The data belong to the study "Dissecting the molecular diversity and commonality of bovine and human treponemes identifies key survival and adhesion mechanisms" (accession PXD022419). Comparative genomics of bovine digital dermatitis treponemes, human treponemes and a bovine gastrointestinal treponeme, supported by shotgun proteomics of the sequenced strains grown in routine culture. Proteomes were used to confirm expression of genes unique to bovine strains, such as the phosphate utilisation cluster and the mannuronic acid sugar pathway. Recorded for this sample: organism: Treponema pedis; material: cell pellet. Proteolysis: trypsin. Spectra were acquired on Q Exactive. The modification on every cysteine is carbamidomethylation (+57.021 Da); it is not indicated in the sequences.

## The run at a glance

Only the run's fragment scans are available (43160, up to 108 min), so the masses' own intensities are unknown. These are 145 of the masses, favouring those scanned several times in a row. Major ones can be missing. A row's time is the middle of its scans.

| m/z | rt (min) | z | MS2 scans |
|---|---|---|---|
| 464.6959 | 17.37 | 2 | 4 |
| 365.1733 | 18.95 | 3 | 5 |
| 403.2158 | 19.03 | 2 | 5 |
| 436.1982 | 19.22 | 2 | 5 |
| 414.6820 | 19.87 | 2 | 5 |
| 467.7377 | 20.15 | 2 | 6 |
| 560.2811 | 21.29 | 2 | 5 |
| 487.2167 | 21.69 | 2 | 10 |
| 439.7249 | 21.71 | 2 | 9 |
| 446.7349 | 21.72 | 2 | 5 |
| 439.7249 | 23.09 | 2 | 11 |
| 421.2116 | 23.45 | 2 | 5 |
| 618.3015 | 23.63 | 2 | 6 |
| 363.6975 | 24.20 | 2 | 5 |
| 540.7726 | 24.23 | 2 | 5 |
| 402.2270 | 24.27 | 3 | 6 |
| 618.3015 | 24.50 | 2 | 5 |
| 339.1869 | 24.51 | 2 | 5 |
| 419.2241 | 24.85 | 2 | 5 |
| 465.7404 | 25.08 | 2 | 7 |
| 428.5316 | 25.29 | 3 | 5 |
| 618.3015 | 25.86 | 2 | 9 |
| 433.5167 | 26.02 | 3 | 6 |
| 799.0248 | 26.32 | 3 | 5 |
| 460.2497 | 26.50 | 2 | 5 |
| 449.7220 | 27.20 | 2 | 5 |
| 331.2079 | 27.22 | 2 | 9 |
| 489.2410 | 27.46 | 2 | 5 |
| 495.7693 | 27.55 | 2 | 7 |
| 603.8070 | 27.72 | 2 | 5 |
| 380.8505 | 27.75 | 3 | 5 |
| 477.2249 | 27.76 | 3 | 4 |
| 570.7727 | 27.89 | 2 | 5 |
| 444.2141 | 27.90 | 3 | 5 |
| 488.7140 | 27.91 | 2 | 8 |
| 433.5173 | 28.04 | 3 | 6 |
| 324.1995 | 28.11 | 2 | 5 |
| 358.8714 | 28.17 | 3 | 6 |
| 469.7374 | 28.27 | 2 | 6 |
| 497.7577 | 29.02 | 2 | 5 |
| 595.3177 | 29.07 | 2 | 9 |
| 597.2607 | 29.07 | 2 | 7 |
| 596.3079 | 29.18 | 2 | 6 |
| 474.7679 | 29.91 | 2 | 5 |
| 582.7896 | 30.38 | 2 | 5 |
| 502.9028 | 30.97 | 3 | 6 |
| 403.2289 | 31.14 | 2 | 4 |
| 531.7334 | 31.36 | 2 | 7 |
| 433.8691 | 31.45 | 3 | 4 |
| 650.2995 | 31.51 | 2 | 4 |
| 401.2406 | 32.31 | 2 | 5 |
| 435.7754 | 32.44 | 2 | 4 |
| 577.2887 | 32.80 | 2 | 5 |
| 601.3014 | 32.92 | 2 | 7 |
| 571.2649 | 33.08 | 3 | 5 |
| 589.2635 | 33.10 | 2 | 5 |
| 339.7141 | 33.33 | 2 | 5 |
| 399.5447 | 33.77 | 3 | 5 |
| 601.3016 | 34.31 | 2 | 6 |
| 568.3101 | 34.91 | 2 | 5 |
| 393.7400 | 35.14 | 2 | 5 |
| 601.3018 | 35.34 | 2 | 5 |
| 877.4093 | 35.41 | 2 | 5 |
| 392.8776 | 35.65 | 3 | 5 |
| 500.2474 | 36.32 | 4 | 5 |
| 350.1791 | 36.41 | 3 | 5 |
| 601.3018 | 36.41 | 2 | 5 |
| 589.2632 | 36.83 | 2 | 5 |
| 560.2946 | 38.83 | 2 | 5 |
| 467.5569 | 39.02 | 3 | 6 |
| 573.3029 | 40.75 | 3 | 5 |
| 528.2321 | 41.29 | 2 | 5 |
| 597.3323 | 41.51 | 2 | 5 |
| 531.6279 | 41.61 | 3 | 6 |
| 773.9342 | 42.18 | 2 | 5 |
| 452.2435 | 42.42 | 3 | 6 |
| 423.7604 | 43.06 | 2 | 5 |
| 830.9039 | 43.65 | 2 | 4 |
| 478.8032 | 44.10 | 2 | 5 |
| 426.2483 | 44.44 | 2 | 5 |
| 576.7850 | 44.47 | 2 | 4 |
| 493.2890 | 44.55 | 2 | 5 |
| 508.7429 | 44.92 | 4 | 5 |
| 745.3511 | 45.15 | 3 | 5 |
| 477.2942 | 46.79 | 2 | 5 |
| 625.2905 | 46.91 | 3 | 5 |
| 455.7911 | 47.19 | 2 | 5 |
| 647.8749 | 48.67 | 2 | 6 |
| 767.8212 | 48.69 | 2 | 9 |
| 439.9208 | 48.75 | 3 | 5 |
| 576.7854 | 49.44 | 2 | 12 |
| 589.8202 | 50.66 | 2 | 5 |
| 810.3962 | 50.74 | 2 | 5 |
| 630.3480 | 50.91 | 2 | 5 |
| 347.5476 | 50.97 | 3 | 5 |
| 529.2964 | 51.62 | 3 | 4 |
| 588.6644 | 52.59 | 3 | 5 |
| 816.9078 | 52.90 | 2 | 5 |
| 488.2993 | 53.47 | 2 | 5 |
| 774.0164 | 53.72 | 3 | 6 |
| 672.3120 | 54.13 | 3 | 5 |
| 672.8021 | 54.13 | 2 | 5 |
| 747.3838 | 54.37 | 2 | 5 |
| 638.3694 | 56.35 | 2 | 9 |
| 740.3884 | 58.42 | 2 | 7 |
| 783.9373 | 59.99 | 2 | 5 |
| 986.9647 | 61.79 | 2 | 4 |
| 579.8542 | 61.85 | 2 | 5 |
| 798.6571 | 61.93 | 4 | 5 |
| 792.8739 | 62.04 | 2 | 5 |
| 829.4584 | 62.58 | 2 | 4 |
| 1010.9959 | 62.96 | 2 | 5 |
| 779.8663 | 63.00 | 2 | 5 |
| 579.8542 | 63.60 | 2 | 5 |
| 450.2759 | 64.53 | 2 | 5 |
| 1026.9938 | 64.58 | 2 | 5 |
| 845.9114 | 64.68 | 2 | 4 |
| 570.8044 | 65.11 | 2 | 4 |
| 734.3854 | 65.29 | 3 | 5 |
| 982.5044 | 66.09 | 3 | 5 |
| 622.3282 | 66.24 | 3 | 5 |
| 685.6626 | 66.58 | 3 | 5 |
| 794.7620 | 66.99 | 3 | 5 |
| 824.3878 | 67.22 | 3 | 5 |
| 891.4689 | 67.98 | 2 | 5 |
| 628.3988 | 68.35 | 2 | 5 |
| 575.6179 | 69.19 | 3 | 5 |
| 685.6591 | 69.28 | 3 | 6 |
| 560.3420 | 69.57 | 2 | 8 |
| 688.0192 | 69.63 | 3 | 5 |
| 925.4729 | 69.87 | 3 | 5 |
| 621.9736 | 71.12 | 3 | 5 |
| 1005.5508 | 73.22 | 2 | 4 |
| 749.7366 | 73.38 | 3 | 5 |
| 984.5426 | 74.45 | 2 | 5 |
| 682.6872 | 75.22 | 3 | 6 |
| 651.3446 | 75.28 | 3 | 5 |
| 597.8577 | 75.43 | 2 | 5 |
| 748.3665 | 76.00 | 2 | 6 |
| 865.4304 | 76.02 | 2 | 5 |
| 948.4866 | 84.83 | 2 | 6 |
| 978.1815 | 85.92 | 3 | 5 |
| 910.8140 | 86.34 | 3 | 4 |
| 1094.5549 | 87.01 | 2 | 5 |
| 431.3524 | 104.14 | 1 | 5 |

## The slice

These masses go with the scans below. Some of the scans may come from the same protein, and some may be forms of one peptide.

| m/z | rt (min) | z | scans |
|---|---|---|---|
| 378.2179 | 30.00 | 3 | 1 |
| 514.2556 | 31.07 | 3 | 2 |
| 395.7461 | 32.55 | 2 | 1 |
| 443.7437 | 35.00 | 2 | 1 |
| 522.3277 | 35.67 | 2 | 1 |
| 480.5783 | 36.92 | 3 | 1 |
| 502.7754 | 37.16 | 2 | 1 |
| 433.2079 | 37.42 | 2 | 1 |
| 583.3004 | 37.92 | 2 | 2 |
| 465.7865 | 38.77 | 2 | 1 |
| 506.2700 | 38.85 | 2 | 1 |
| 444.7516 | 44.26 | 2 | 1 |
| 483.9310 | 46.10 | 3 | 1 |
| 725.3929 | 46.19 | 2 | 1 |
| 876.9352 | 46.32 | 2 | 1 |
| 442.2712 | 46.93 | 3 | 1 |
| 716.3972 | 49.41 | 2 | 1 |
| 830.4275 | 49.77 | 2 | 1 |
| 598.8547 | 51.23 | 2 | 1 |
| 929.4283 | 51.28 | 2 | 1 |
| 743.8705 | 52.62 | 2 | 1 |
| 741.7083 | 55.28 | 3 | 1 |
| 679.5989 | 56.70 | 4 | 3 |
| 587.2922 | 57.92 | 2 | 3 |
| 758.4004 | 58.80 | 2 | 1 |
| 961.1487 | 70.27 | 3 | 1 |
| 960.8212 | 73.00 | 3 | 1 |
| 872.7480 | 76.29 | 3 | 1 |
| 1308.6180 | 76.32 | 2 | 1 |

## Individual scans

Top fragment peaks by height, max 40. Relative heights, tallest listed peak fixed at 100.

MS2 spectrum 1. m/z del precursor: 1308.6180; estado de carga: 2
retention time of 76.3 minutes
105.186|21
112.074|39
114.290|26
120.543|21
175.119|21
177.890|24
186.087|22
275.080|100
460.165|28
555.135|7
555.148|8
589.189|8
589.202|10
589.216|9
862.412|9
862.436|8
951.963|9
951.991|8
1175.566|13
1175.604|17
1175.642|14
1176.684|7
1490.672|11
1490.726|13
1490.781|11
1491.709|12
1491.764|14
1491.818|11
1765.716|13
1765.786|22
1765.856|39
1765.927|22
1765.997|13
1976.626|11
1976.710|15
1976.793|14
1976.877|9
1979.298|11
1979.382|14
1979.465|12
Sequences that fit:
1. NCNAEYVFQSLDSLLTEEQLSR [fairly confident]
Protein: Nucleotidyl transferase domain-containing protein (TPE_0728, S6A852, Treponema pedis)
Explained peaks: y1+ 175.119, b2+ 275.080, b4+ 460.165, b5+ 589.202, y7+ 862.436, y10+ 1175.642, y13+ 1490.781, y15+ 1765.927

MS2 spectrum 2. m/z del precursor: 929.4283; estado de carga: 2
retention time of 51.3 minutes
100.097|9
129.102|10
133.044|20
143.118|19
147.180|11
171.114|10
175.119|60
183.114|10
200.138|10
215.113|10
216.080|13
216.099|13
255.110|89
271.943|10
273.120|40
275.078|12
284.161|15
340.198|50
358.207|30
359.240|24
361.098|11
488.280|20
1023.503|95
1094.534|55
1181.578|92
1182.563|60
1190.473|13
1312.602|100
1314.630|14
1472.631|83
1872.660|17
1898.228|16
Sequences that fit:
1. GGTGICMSAGTFTEEALR [confident]
Protein: TPR protein (TPE_2785, S5ZRD0, Treponema pedis)
Explained peaks: imm C(cam) 133.044, internal-GI-CO 143.118, internal-GI 171.114, y1+ 175.119, b3+ 216.099, b4-H2O+ 255.110, b4+ 273.120, y3+ 359.240, y4+ 488.280, y9+ 1023.503, y10+ 1094.534, y11+ 1181.578, y12+ 1312.602, y13+ 1472.631

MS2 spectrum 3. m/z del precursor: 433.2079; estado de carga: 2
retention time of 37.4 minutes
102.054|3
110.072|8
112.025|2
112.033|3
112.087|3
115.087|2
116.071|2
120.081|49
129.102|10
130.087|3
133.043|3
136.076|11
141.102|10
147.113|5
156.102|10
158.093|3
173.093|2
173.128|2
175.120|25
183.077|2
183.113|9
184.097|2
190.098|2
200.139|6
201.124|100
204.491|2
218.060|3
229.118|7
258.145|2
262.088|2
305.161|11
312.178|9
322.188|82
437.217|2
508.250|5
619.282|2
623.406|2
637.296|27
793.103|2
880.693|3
Sequences that fit:
1. DIEADFR [confident]
Protein: Nucleotidyl transferase domain-containing protein (TPE_0728, S6A852, Treponema pedis)
Explained peaks: imm E 102.054, imm R-NH3 112.087, imm F 120.081, y1-NH3+ 158.093, y1+ 175.120, a2+ 201.124, b2+ 229.118, y2-NH3+ 305.161, y2+ 322.188, y3+ 437.217, y4+ 508.250, y5-H2O+ 619.282, y5+ 637.296

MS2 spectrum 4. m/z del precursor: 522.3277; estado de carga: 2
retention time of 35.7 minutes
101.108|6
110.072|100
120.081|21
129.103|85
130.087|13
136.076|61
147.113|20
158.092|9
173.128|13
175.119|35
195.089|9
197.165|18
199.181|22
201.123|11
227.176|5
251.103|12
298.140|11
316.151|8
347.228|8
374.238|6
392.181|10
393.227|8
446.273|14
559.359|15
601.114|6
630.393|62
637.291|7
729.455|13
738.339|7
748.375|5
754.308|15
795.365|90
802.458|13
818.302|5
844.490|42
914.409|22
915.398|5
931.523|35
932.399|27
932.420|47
Sequences that fit:
1. KIIDNISLK [fairly confident]
Protein: ATP-binding cassette, subfamily B (SAMN04487977_10451, A0A1H9FIA4, Treponema bryantii)
Explained peaks: a1+ 101.108, y1-H2O+ 129.103, y1-NH3+ 130.087, y1+ 147.113, y3+ 347.228, y7-NH3++ 393.227, y7+ 802.458
Apparently also in the isolation window: ISDVAITAVR (2+), giving y1+ 175.119, b2+ 201.123, b3+ 316.151, y4+ 446.273, y5+ 559.359, y6+ 630.393, y8+ 844.490, y9+ 931.523

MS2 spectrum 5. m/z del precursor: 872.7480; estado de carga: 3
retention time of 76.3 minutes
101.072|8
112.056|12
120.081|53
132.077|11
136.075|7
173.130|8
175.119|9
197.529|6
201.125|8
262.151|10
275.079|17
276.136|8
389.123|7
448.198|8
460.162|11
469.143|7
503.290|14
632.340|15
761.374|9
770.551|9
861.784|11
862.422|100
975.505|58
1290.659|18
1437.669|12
The same neutral mass as scan 1, at another charge and at about the same time. The peaks in common include that scan's b2+, b4+, y1+ and y7+.
Sequences that fit:
1. NCNAEYVFQSLDSLLTEEQLSR [confident]
Protein: Nucleotidyl transferase domain-containing protein (TPE_0728, S6A852, Treponema pedis)
Explained peaks: imm Q 101.072, imm F 120.081, imm Y 136.075, internal-SL-CO 173.130, y1+ 175.119, internal-SL 201.125, y2+ 262.151, b2+ 275.079, internal-FQ 276.136, b3+ 389.123, b4+ 460.162, y4+ 503.290, y5+ 632.340, y6+ 761.374, y7+ 862.422, y8+ 975.505, y11+ 1290.659

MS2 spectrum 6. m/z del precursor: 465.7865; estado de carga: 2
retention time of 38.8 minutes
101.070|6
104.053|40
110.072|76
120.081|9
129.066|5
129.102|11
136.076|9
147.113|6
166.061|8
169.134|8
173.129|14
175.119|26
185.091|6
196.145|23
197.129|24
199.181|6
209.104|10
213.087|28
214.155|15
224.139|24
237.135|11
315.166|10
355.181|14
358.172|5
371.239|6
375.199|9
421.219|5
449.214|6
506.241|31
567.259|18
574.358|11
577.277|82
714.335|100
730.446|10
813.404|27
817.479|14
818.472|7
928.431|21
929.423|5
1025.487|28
Sequences that fit:
1. LSGVLNSLK [fairly confident]
Protein: TPR protein (TPE_2785, S5ZRD0, Treponema pedis)
Explained peaks: y1-H2O+ 129.102, y1+ 147.113, a2+ 173.129, y5+ 574.358, y7+ 730.446, y8+ 817.479
Apparently also in the isolation window: QLMPDVHAMAER (3+), giving y1+ 175.119, y3+ 375.199, y4+ 506.241, y5+ 577.277, y6+ 714.335, y7+ 813.404, y8+ 928.431, y9+ 1025.487

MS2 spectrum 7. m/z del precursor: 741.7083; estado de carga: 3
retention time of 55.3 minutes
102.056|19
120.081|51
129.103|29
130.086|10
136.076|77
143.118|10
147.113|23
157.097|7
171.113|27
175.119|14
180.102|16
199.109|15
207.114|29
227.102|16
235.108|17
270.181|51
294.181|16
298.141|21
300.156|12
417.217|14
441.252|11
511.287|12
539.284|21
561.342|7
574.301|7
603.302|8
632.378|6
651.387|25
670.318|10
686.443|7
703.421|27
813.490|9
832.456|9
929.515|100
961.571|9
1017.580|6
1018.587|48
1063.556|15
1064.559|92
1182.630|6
Sequences that fit:
1. YAESEKAECLLPEAAGLMIK [fairly confident]
Protein: Nucleotidyl transferase domain-containing protein (TPE_0728, S6A852, Treponema pedis)
Explained peaks: imm E 102.056, y1-H2O+ 129.103, y1-NH3+ 130.086, imm Y 136.076, y1+ 147.113, a2+ 207.114, b2+ 235.108, internal-PEA 298.141, internal-PEAAGL 539.284, y5+ 561.342, y6+ 632.378, y7+ 703.421, y8+ 832.456, y9+ 929.515
Apparently also in the isolation window: VGLM[Oxidation]PNSNPLFFK (2+), giving b2+ 157.097, b3+ 270.181, y2+ 294.181, b4+ 417.217, y3+ 441.252, y5+ 651.387, y9+ 1063.556

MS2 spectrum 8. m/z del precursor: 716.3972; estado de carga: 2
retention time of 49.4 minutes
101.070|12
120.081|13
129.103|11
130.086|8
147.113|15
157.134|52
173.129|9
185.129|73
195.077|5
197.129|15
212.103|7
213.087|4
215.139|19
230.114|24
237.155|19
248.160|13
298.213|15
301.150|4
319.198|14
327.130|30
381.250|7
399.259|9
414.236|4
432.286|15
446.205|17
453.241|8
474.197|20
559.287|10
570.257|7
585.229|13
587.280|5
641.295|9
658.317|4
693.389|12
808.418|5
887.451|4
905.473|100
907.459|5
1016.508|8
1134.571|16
Sequences that fit:
1. ALITQPDNFLATK [confident]
Protein: TPR protein (TPE_2785, S5ZRD0, Treponema pedis)
Explained peaks: imm Q 101.070, imm F 120.081, y1-H2O+ 129.103, y1-NH3+ 130.086, y1+ 147.113, a2+ 157.134, b2+ 185.129, internal-IT-H2O 197.129, internal-TQ-H2O 212.103, internal-PD 213.087, internal-IT 215.139, internal-TQ 230.114, y2+ 248.160, b3+ 298.213, y3+ 319.198, internal-PDN 327.130, b4-H2O+ 381.250, b4+ 399.259, y4+ 432.286, y8++ 453.241, internal-PDNF 474.197, y10-NH3++ 559.287, internal-PDNFL 587.280, internal-PDNFLA 658.317, y6+ 693.389, y7+ 808.418, y8-H2O+ 887.451, y8+ 905.473, y9-NH3+ 1016.508, y10+ 1134.571

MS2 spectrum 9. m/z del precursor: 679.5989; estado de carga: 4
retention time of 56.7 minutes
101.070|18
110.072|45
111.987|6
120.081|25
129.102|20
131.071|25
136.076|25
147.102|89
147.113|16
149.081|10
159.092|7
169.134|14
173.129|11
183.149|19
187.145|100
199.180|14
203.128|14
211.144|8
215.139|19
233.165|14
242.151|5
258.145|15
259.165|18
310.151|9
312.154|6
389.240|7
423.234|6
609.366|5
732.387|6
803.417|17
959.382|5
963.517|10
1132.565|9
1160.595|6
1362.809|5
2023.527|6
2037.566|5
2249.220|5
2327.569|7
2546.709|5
Sequences that fit:
1. TIATHLSTLTNDSAEHAMVGYILEK [tentative]
Protein: Nucleotidyl transferase domain-containing protein (TPE_0728, S6A852, Treponema pedis), if the peptide is right
Explained peaks: imm H 110.072, y1-H2O+ 129.102, imm Y 136.076, y1+ 147.113, a2+ 187.145, b2+ 215.139, y2-H2O+ 258.145, internal-ATH 310.151, y3+ 389.240, internal-IATH 423.234, y10+ 1160.595

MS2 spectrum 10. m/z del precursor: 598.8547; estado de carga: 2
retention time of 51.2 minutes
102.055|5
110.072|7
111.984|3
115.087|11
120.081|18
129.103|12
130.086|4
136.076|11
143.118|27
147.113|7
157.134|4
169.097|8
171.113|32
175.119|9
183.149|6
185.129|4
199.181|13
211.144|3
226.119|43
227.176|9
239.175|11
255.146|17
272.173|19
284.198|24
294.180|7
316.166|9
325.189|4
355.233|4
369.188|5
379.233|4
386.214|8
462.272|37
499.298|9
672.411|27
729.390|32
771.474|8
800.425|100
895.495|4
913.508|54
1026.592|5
Sequences that fit:
1. GLLLAETLNPR [confident]
Protein: TPR protein (TPE_2785, S5ZRD0, Treponema pedis)
Explained peaks: imm E 102.055, a2+ 143.118, internal-LA-CO 157.134, b2+ 171.113, y1+ 175.119, internal-LA 185.129, internal-LL-CO 199.181, internal-LL 227.176, y2-NH3+ 255.146, y2+ 272.173, b3+ 284.198, internal-LNP 325.189, y3-NH3+ 369.188, y3+ 386.214, y4+ 499.298, y6+ 729.390, y7+ 800.425, y8-H2O+ 895.495, y8+ 913.508, y9+ 1026.592

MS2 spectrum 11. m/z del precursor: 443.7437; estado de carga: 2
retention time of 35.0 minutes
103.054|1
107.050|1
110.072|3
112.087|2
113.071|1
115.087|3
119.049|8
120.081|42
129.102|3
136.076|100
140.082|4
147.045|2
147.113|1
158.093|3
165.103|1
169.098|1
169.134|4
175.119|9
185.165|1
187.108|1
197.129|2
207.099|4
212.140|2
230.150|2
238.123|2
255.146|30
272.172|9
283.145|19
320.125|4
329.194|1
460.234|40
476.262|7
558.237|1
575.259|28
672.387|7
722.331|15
Sequences that fit:
1. VDPVFGPR [confident]
Protein: TPR protein (TPE_2785, S5ZRD0, Treponema pedis)
Explained peaks: imm R-NH3 112.087, imm F 120.081, y1-NH3+ 158.093, y1+ 175.119, a2+ 187.108, y2-NH3+ 255.146, y2+ 272.172, y3+ 329.194, y4+ 476.262, y6+ 672.387

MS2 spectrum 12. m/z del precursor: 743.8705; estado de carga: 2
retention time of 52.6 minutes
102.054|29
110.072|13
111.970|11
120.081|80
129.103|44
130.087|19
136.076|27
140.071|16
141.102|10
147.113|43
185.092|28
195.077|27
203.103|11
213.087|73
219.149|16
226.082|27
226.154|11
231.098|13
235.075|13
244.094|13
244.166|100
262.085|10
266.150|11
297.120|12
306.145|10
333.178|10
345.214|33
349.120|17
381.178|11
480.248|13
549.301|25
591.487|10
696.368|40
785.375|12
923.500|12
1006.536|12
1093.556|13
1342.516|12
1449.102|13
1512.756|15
Sequences that fit:
1. ETVSM[Oxidation]NLFGFTPK [confident]
Protein: Nucleotidyl transferase domain-containing protein (TPE_0728, S6A852, Treponema pedis)
Explained peaks: a1+ 102.054, imm F 120.081, y1-H2O+ 129.103, y1-NH3+ 130.087, y1+ 147.113, a2+ 203.103, b2-H2O+ 213.087, y2-H2O+ 226.154, b2+ 231.098, internal-SM[Oxidation] 235.075, y2+ 244.166, internal-M[Oxidation]N 262.085, internal-GFT 306.145, y3+ 345.214, internal-SM[Oxidation]N 349.120, y5+ 549.301, y6+ 696.368, y8+ 923.500, y9-CH4SO+ 1006.536

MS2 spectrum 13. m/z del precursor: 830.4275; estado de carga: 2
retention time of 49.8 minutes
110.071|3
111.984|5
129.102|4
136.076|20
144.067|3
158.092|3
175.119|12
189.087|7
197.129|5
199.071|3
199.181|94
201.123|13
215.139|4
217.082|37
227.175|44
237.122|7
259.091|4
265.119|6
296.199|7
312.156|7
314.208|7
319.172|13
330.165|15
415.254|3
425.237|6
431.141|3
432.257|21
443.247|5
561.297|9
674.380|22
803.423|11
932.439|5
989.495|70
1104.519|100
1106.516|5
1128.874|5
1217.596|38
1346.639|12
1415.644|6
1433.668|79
Sequences that fit:
1. IISEIDGEEIELSGR [confident]
Protein: Nucleotidyl transferase domain-containing protein (TPE_0728, S6A852, Treponema pedis)
Explained peaks: y1-NH3+ 158.092, y1+ 175.119, internal-SE-CO 189.087, internal-SE-H2O 199.071, a2+ 199.181, internal-IS 201.123, internal-SE 217.082, b2+ 227.175, internal-EE 259.091, b3-H2O+ 296.199, internal-ISE-H2O 312.156, b3+ 314.208, y3+ 319.172, internal-ISE 330.165, a4+ 415.254, b4-H2O+ 425.237, internal-DGEE 431.141, y4+ 432.257, b4+ 443.247, y5+ 561.297, y6+ 674.380, y7+ 803.423, y9+ 989.495, y10+ 1104.519, y11+ 1217.596, y12+ 1346.639, y13-H2O+ 1415.644, y13+ 1433.668

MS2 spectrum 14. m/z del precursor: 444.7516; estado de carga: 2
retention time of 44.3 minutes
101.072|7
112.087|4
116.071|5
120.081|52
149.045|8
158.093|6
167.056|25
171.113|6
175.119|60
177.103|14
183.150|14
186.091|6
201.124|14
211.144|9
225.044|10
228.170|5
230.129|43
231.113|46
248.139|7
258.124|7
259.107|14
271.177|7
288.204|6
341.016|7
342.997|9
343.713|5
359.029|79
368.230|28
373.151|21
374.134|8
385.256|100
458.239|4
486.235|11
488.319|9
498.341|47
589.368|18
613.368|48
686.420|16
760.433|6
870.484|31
Sequences that fit:
1. QFDIPLR [confident]
Protein: TPR protein (TPE_2785, S5ZRD0, Treponema pedis)
Explained peaks: a1+ 101.072, imm R-NH3 112.087, imm F 120.081, y1-NH3+ 158.093, y1+ 175.119, internal-IP-CO 183.150, internal-IP 211.144, a2+ 248.139, b2-H2O+ 258.124, b2-NH3+ 259.107, y2-NH3+ 271.177, y2+ 288.204, y3-NH3+ 368.230, b3-H2O+ 373.151, b3-NH3+ 374.134, y3+ 385.256, b4-H2O+ 486.235, y4+ 498.341, y5+ 613.368, y6+ 760.433

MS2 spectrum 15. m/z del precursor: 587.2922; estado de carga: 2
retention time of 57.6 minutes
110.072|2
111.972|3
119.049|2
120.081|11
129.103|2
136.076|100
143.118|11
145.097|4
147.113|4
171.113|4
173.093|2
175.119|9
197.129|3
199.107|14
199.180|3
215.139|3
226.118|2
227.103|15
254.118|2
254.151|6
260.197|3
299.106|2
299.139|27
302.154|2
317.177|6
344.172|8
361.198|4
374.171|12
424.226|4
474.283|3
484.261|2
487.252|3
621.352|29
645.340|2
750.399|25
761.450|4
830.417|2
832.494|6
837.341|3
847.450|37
Sequences that fit:
1. YYPEFLWR [confident]
Protein: Nucleotidyl transferase domain-containing protein (TPE_0728, S6A852, Treponema pedis)
Explained peaks: imm F 120.081, imm Y 136.076, y1+ 175.119, internal-PE-CO 199.107, internal-PE 227.103, a2+ 299.139, y2-NH3+ 344.172, y2+ 361.198, internal-PEF 374.171, y6++ 424.226, y3+ 474.283, internal-PEFL 487.252, y4+ 621.352, y5+ 750.399, y6-NH3+ 830.417, y6+ 847.450

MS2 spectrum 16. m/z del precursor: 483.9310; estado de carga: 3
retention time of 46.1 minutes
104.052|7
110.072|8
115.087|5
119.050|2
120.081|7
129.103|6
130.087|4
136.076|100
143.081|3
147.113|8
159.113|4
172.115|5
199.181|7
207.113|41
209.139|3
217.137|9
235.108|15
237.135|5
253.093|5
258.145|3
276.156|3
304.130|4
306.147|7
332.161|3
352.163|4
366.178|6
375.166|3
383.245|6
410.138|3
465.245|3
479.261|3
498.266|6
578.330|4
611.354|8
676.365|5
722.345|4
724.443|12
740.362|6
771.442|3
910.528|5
Sequences that fit:
1. AYAAYSVLIDHVK [confident]
Protein: TPR protein (TPE_2785, S5ZRD0, Treponema pedis)
Explained peaks: imm H 110.072, internal-AA-CO 115.087, y1-H2O+ 129.103, y1-NH3+ 130.087, imm Y 136.076, internal-AA 143.081, y1+ 147.113, a2+ 207.113, internal-HV-CO 209.139, b2+ 235.108, internal-HV 237.135, internal-DH 253.093, b3+ 306.147, internal-DHV 352.163, internal-IDH 366.178, y3+ 383.245, internal-IDHV 465.245, internal-LIDH 479.261, y4+ 498.266, y5+ 611.354, y6+ 724.443, y8+ 910.528

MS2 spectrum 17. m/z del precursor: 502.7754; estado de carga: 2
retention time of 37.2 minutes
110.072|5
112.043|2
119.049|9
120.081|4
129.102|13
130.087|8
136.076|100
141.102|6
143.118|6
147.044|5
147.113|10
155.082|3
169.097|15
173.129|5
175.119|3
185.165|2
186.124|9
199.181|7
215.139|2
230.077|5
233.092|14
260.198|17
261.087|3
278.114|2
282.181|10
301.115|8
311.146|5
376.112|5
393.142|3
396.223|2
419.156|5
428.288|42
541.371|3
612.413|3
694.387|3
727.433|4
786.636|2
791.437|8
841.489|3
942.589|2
Sequences that fit:
1. YNDALPALK [confident]
Protein: TPR protein (TPE_2785, S5ZRD0, Treponema pedis)
Explained peaks: y1-H2O+ 129.102, y1-NH3+ 130.087, imm Y 136.076, internal-PA-CO 141.102, y1+ 147.113, internal-PA 169.097, internal-ND 230.077, y2+ 260.198, b2-NH3+ 261.087, b2+ 278.114, internal-ALP 282.181, internal-NDA 301.115, b3-NH3+ 376.112, b3+ 393.142, y4+ 428.288, y5+ 541.371, y6+ 612.413, y7+ 727.433, y8+ 841.489

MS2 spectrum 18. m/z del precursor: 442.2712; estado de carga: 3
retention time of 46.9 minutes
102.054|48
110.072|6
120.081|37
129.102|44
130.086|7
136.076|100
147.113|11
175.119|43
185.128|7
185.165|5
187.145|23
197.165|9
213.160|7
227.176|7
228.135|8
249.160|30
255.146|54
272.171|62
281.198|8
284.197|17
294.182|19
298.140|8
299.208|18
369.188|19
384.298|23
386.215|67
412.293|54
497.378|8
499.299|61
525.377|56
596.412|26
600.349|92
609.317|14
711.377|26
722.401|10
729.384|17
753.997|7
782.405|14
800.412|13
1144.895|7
Compared with scan 10, the neutral mass is about 128.10 Da heavier. Recurring here: scan 10's y1+, y2+, y3+, y4+ and y6+. Moved by the same mass: scan 10's b2+ to 299.208 (b3+ here), b3+ to 412.293 (b4+ here).
Sequences that fit:
1. KGLLLAETLNPR [confident]
Protein: TPR protein (TPE_2785, S5ZRD0, Treponema pedis)
Explained peaks: imm E 102.054, y1+ 175.119, internal-LA 185.128, internal-LL 227.176, internal-LN 228.135, y2-NH3+ 255.146, y2+ 272.171, b3-H2O+ 281.198, internal-GLL 284.197, b3+ 299.208, y3-NH3+ 369.188, a4+ 384.298, y3+ 386.215, b4+ 412.293, a5+ 497.378, y4+ 499.299, b5+ 525.377, b6+ 596.412, y5+ 600.349, y6-H2O+ 711.377, y6+ 729.384

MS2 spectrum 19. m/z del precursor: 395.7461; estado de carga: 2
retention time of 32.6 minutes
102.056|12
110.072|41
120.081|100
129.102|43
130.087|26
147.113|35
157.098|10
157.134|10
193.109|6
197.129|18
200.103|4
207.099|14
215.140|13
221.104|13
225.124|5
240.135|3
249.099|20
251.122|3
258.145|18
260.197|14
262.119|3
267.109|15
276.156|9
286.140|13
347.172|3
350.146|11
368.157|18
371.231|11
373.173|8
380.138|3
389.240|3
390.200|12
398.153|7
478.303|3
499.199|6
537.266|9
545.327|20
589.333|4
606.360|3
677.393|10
Sequences that fit:
1. LAQAFIK [confident]
Protein: TPR protein (TPE_2785, S5ZRD0, Treponema pedis)
Explained peaks: imm F 120.081, y1-H2O+ 129.102, y1-NH3+ 130.087, y1+ 147.113, a2+ 157.134, y2+ 260.197, internal-QAF 347.172, y4+ 478.303, y5-NH3+ 589.333, y5+ 606.360, y6+ 677.393
Apparently also in the isolation window: TEHMFFNEK (3+), giving y2+ 276.156, b3+ 368.157, y3+ 390.200, b4+ 499.199, y4+ 537.266

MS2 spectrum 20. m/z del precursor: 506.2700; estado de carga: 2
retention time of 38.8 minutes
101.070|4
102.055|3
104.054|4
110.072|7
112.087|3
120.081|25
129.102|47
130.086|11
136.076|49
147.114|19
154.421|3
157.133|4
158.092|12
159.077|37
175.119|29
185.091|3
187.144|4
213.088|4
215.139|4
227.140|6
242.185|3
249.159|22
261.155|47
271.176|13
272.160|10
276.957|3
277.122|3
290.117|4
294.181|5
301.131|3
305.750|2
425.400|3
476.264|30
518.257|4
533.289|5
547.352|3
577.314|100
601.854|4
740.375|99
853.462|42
Sequences that fit:
1. SALYTGMIR [confident]
Protein: TPR protein (TPE_2785, S5ZRD0, Treponema pedis)
Explained peaks: imm M 104.054, imm R-NH3 112.087, imm Y 136.076, y1-NH3+ 158.092, b2+ 159.077, y1+ 175.119, y2-NH3+ 271.176, b3+ 272.160, internal-TGM 290.117, y4+ 476.264, b5-H2O+ 518.257, y5+ 577.314, y6+ 740.375, y7+ 853.462

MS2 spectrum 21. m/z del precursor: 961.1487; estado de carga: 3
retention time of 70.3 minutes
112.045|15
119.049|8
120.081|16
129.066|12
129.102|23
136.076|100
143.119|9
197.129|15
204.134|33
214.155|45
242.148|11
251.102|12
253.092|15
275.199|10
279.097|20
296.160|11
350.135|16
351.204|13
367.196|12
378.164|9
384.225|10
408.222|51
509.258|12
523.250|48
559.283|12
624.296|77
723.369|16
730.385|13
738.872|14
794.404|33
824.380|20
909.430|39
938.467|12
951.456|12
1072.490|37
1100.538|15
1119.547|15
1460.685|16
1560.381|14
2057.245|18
Sequences that fit:
1. QIAAVGIHDETLLDYAVYDAVTN[Deamidated]GFGK [fairly confident]
Protein: Nucleotidyl transferase domain-containing protein (TPE_0728, S6A852, Treponema pedis)
Explained peaks: imm F 120.081, y1-H2O+ 129.102, imm Y 136.076, y2+ 204.134, a2+ 214.155, b2+ 242.148, internal-DY-CO 251.102, internal-HD 253.092, internal-DY 279.097, b3-NH3+ 296.160, internal-DYA 350.135, y3+ 351.204, b4-NH3+ 367.196, internal-VYD 378.164, b4+ 384.225, y4+ 408.222, b10-NH3++ 509.258, y5+ 523.250, b11-H2O++ 559.283, y6+ 624.296, y7+ 723.369, b14-NH3++ 730.385, y8+ 794.404, y9+ 909.430, y10+ 1072.490

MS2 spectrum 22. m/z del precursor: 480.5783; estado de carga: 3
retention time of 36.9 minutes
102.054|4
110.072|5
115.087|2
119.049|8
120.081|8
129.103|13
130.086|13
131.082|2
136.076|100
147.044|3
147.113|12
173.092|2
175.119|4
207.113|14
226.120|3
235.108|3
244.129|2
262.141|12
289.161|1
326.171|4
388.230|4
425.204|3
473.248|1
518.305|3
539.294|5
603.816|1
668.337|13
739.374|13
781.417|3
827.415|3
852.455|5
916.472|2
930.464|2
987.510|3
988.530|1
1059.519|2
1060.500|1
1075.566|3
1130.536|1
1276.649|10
Sequences that fit:
1. YAEGRPLDLYDK [fairly confident]
Protein: TPR protein (TPE_2785, S5ZRD0, Treponema pedis)
Explained peaks: imm E 102.054, y1-H2O+ 129.103, y1-NH3+ 130.086, imm Y 136.076, y1+ 147.113, a2+ 207.113, b2+ 235.108, y2-H2O+ 244.129, y2+ 262.141, internal-PLD 326.171, y3+ 425.204, y11+ 1276.649

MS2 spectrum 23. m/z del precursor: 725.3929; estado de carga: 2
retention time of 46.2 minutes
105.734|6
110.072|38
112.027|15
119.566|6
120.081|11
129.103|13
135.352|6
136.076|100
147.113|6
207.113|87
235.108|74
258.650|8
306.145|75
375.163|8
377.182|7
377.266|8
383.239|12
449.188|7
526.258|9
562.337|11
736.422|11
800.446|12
The same neutral mass as scan 16, at another charge and at about the same time. Shared peaks include that scan's b2+, b3+, y1+ and y3+.
Sequences that fit:
1. AYAAYSVLIDHVK [fairly confident]
Protein: TPR protein (TPE_2785, S5ZRD0, Treponema pedis)
Explained peaks: imm H 110.072, y1-H2O+ 129.103, imm Y 136.076, y1+ 147.113, a2+ 207.113, b2+ 235.108, b3+ 306.145, b4+ 377.182, y3+ 383.239

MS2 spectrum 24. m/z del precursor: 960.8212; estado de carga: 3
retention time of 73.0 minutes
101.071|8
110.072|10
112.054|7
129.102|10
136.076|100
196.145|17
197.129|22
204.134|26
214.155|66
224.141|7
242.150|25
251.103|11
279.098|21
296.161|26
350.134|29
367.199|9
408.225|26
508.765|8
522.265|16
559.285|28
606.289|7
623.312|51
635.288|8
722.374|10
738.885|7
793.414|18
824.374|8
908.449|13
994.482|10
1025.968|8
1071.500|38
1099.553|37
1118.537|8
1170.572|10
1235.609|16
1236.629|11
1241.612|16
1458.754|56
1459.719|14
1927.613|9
Against scan 21, the neutral mass is about 0.98 Da lighter. Recurring here: that scan's b2+, y2+ and y4+. Shifted by that mass: that scan's y5+ to 522.265, y6+ to 623.312, y7+ to 722.374, y8+ to 793.414, y9+ to 908.449.
Sequences that fit:
1. QIAAVGIHDETLLDYAVYDAVTNGFGK [fairly confident]
Protein: Nucleotidyl transferase domain-containing protein (TPE_0728, S6A852, Treponema pedis)
Explained peaks: a1+ 101.071, imm H 110.072, y1-H2O+ 129.102, imm Y 136.076, y2+ 204.134, a2+ 214.155, b2-H2O+ 224.141, b2+ 242.150, internal-DY-CO 251.103, internal-DY 279.098, b3-NH3+ 296.161, internal-DYA 350.134, b4-NH3+ 367.199, y4+ 408.225, b10-H2O++ 508.765, y5+ 522.265, b11-H2O++ 559.285, y6-NH3+ 606.289, y6+ 623.312, y7+ 722.374, b14++ 738.885, y8+ 793.414, y9+ 908.449, y10+ 1071.500, b11-NH3+ 1118.537, y11+ 1170.572, y12+ 1241.612, b14-H2O+ 1458.754, b14-NH3+ 1459.719

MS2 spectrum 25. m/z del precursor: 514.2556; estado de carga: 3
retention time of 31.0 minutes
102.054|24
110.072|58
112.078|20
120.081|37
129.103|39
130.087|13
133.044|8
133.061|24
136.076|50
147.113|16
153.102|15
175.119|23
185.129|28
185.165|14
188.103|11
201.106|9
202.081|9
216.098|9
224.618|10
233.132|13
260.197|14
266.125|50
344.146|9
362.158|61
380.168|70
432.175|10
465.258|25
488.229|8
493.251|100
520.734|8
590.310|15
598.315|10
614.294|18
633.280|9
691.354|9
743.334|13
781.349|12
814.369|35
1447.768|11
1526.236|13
Sequences that fit:
1. HQNIPMETSNELK [fairly confident]
Protein: TPR protein (TPE_2785, S5ZRD0, Treponema pedis)
Explained peaks: imm E 102.054, imm H 110.072, y1-H2O+ 129.103, y1-NH3+ 130.087, y1+ 147.113, internal-SN 202.081, y2+ 260.197, b2+ 266.125, b3-H2O+ 362.158, b3+ 380.168, internal-ETSN 432.175, a4+ 465.258, b4+ 493.251, b5+ 590.310

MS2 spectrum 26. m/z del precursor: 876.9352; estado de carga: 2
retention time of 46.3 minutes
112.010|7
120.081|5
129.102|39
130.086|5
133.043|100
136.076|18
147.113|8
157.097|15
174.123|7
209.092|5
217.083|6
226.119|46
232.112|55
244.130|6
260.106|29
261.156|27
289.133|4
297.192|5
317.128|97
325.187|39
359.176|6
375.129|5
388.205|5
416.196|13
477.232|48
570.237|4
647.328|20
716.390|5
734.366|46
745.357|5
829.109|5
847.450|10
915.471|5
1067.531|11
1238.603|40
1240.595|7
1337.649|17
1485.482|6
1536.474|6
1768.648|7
Sequences that fit:
1. GVCVVGNGYLSGISENK [confident]
Protein: Nucleotidyl transferase domain-containing protein (TPE_0728, S6A852, Treponema pedis)
Explained peaks: a2+ 129.102, y1-NH3+ 130.086, imm C(cam) 133.043, imm Y 136.076, y1+ 147.113, b2+ 157.097, internal-SE 217.083, internal-VC-CO 232.112, y2-NH3+ 244.130, internal-VC 260.106, y2+ 261.156, a3+ 289.133, b3+ 317.128, internal-VCV 359.176, b4+ 416.196, y4+ 477.232, y6+ 647.328, y7+ 734.366, y8+ 847.450, y10+ 1067.531, y12+ 1238.603, y13+ 1337.649

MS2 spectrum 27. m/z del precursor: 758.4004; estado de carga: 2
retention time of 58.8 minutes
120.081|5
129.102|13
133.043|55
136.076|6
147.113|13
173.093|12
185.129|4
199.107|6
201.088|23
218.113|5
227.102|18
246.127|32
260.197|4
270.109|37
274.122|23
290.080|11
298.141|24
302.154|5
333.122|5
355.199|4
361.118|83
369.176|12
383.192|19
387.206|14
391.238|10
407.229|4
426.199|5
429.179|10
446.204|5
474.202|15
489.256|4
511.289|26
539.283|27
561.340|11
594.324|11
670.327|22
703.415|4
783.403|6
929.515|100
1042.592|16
Relative to scan 7, this peptide measures about 707.32 Da lighter. Shared peaks include that scan's y1+, y5+, y7+ and y9+.
Sequences that fit:
1. AECLLPEAAGLMIK [confident]
Protein: Nucleotidyl transferase domain-containing protein (TPE_0728, S6A852, Treponema pedis)
Explained peaks: y1-H2O+ 129.102, imm C(cam) 133.043, y1+ 147.113, a2+ 173.093, internal-PE-CO 199.107, b2+ 201.088, internal-PE 227.102, internal-CL-CO 246.127, y2+ 260.197, internal-CL 274.122, internal-EC 290.080, internal-PEA 298.141, internal-GLM 302.154, a3+ 333.122, b3+ 361.118, internal-PEAA 369.176, internal-CLL 387.206, y3+ 391.238, internal-PEAAG 426.199, a4+ 446.204, b4+ 474.202, internal-PEAAGL 539.283, y5+ 561.340, y7+ 703.415, y9+ 929.515, y10+ 1042.592

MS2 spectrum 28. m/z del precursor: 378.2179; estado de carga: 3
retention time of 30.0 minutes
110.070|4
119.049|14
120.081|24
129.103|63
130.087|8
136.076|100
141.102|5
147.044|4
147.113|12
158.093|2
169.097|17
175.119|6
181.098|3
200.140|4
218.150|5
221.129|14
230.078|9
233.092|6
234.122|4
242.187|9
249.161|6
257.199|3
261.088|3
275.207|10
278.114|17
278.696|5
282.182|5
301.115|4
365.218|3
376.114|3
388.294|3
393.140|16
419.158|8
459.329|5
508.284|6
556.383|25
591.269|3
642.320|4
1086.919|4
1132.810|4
Relative to scan 17, the neutral mass is about 128.10 Da heavier. The peaks in common include scan 17's b2+, b3+ and y1+. Shifted by that mass: that scan's y2+ to 388.294 (y3+ here), y4+ to 556.383 (y5+ here).
Sequences that fit:
1. YNDALPALKK [confident]
Protein: TPR protein (TPE_2785, S5ZRD0, Treponema pedis)
Explained peaks: y1-H2O+ 129.103, y1-NH3+ 130.087, imm Y 136.076, internal-PA-CO 141.102, y1+ 147.113, internal-PA 169.097, internal-ND 230.078, internal-LK 242.187, y2-H2O+ 257.199, b2-NH3+ 261.088, y2+ 275.207, b2+ 278.114, y5++ 278.696, internal-ALP 282.182, internal-NDA 301.115, b3-NH3+ 376.114, y3+ 388.294, b3+ 393.140, y4+ 459.329, y5+ 556.383

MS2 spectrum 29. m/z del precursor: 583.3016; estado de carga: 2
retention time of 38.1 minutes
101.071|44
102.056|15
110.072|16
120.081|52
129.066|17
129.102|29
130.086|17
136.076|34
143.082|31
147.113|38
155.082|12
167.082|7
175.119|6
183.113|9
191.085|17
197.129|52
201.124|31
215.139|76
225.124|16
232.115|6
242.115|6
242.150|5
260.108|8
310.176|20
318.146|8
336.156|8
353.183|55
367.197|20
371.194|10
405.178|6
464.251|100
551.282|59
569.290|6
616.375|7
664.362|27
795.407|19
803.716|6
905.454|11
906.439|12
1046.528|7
Sequences that fit:
1. EIQMISPGYK [confident]
Protein: TPR protein (TPE_2785, S5ZRD0, Treponema pedis)
Explained peaks: imm Q 101.071, a1+ 102.056, y1-H2O+ 129.102, y1-NH3+ 130.086, imm Y 136.076, y1+ 147.113, internal-PG 155.082, internal-IS-H2O 183.113, internal-IS 201.124, a2+ 215.139, b2-H2O+ 225.124, internal-SPG 242.115, internal-IQ 242.150, internal-QM 260.108, y2+ 310.176, internal-PGY 318.146, b3-H2O+ 353.183, y3+ 367.197, b3+ 371.194, internal-SPGY 405.178, y4+ 464.251, y5+ 551.282, y6+ 664.362, y7+ 795.407, y8-H2O+ 905.454, y8-NH3+ 906.439

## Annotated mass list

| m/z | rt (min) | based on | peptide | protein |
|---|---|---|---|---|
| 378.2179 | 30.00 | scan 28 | YNDALPALKK | TPR protein (S5ZRD0) |
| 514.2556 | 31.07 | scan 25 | HQNIPMETSNELK | TPR protein (S5ZRD0) |
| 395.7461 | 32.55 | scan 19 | LAQAFIK | TPR protein (S5ZRD0) |
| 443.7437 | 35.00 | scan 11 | VDPVFGPR | TPR protein (S5ZRD0) |
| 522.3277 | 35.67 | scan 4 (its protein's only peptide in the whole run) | KIIDNISLK | ATP-binding cassette, subfamily B (A0A1H9FIA4) (rests on one peptide) |
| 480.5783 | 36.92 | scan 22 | YAEGRPLDLYDK | TPR protein (S5ZRD0) |
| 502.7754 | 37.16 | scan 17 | YNDALPALK | TPR protein (S5ZRD0) |
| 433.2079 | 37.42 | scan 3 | DIEADFR | Nucleotidyl transferase domain-containing protein (S6A852) |
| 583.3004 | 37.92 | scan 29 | EIQMISPGYK | TPR protein (S5ZRD0) |
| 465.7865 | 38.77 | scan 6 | LSGVLNSLK | TPR protein (S5ZRD0) |
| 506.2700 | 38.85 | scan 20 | SALYTGMIR | TPR protein (S5ZRD0) |
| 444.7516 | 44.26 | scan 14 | QFDIPLR | TPR protein (S5ZRD0) |
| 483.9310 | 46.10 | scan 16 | AYAAYSVLIDHVK | TPR protein (S5ZRD0) |
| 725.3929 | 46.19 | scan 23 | AYAAYSVLIDHVK | TPR protein (S5ZRD0) |
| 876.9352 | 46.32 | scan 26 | GVCVVGNGYLSGISENK | Nucleotidyl transferase domain-containing protein (S6A852) |
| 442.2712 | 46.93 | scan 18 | KGLLLAETLNPR | TPR protein (S5ZRD0) |
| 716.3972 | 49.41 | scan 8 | ALITQPDNFLATK | TPR protein (S5ZRD0) |
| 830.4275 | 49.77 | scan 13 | IISEIDGEEIELSGR | Nucleotidyl transferase domain-containing protein (S6A852) |
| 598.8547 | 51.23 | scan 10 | GLLLAETLNPR | TPR protein (S5ZRD0) |
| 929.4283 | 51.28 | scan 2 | GGTGICMSAGTFTEEALR | TPR protein (S5ZRD0) |
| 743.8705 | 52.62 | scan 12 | ETVSM[Oxidation]NLFGFTPK | Nucleotidyl transferase domain-containing protein (S6A852) |
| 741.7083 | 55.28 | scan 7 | YAESEKAECLLPEAAGLMIK | Nucleotidyl transferase domain-containing protein (S6A852) |
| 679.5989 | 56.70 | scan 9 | TIATHLSTLTNDSAEHAMVGYILEK (uncertain) | Nucleotidyl transferase domain-containing protein (S6A852), if the peptide is right |
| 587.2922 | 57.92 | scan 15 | YYPEFLWR | Nucleotidyl transferase domain-containing protein (S6A852) |
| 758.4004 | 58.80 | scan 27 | AECLLPEAAGLMIK | Nucleotidyl transferase domain-containing protein (S6A852) |
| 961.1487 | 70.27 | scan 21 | QIAAVGIHDETLLDYAVYDAVTN[Deamidated]GFGK | Nucleotidyl transferase domain-containing protein (S6A852) |
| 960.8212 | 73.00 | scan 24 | QIAAVGIHDETLLDYAVYDAVTNGFGK | Nucleotidyl transferase domain-containing protein (S6A852) |
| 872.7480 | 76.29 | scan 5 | NCNAEYVFQSLDSLLTEEQLSR | Nucleotidyl transferase domain-containing protein (S6A852) |
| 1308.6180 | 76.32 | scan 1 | NCNAEYVFQSLDSLLTEEQLSR | Nucleotidyl transferase domain-containing protein (S6A852) |

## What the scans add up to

- Scans 1, 3, 5, 7, 12, 13, 15, 21, 24, 26 and 27: 9 peptides of Nucleotidyl transferase domain-containing protein (TPE_0728, S6A852, Treponema pedis). These scans cover residues 21-47, 55-61, 71-92, 168-184, 197-224, 240-259 and 298-305 of its 305 residues. Scan 9 may belong here too.
- Scans 2, 6, 8, 10, 11, 14, 16, 17, 18, 19, 20, 22, 23, 25, 28 and 29: 15 peptides of TPR protein (TPE_2785, S5ZRD0, Treponema pedis). These scans cover residues 77-89, 96-102, 118-129, 157-169, 181-190, 227-243, 262-274, 277-283, 296-305, 406-435 and 438-446 of its 446 residues.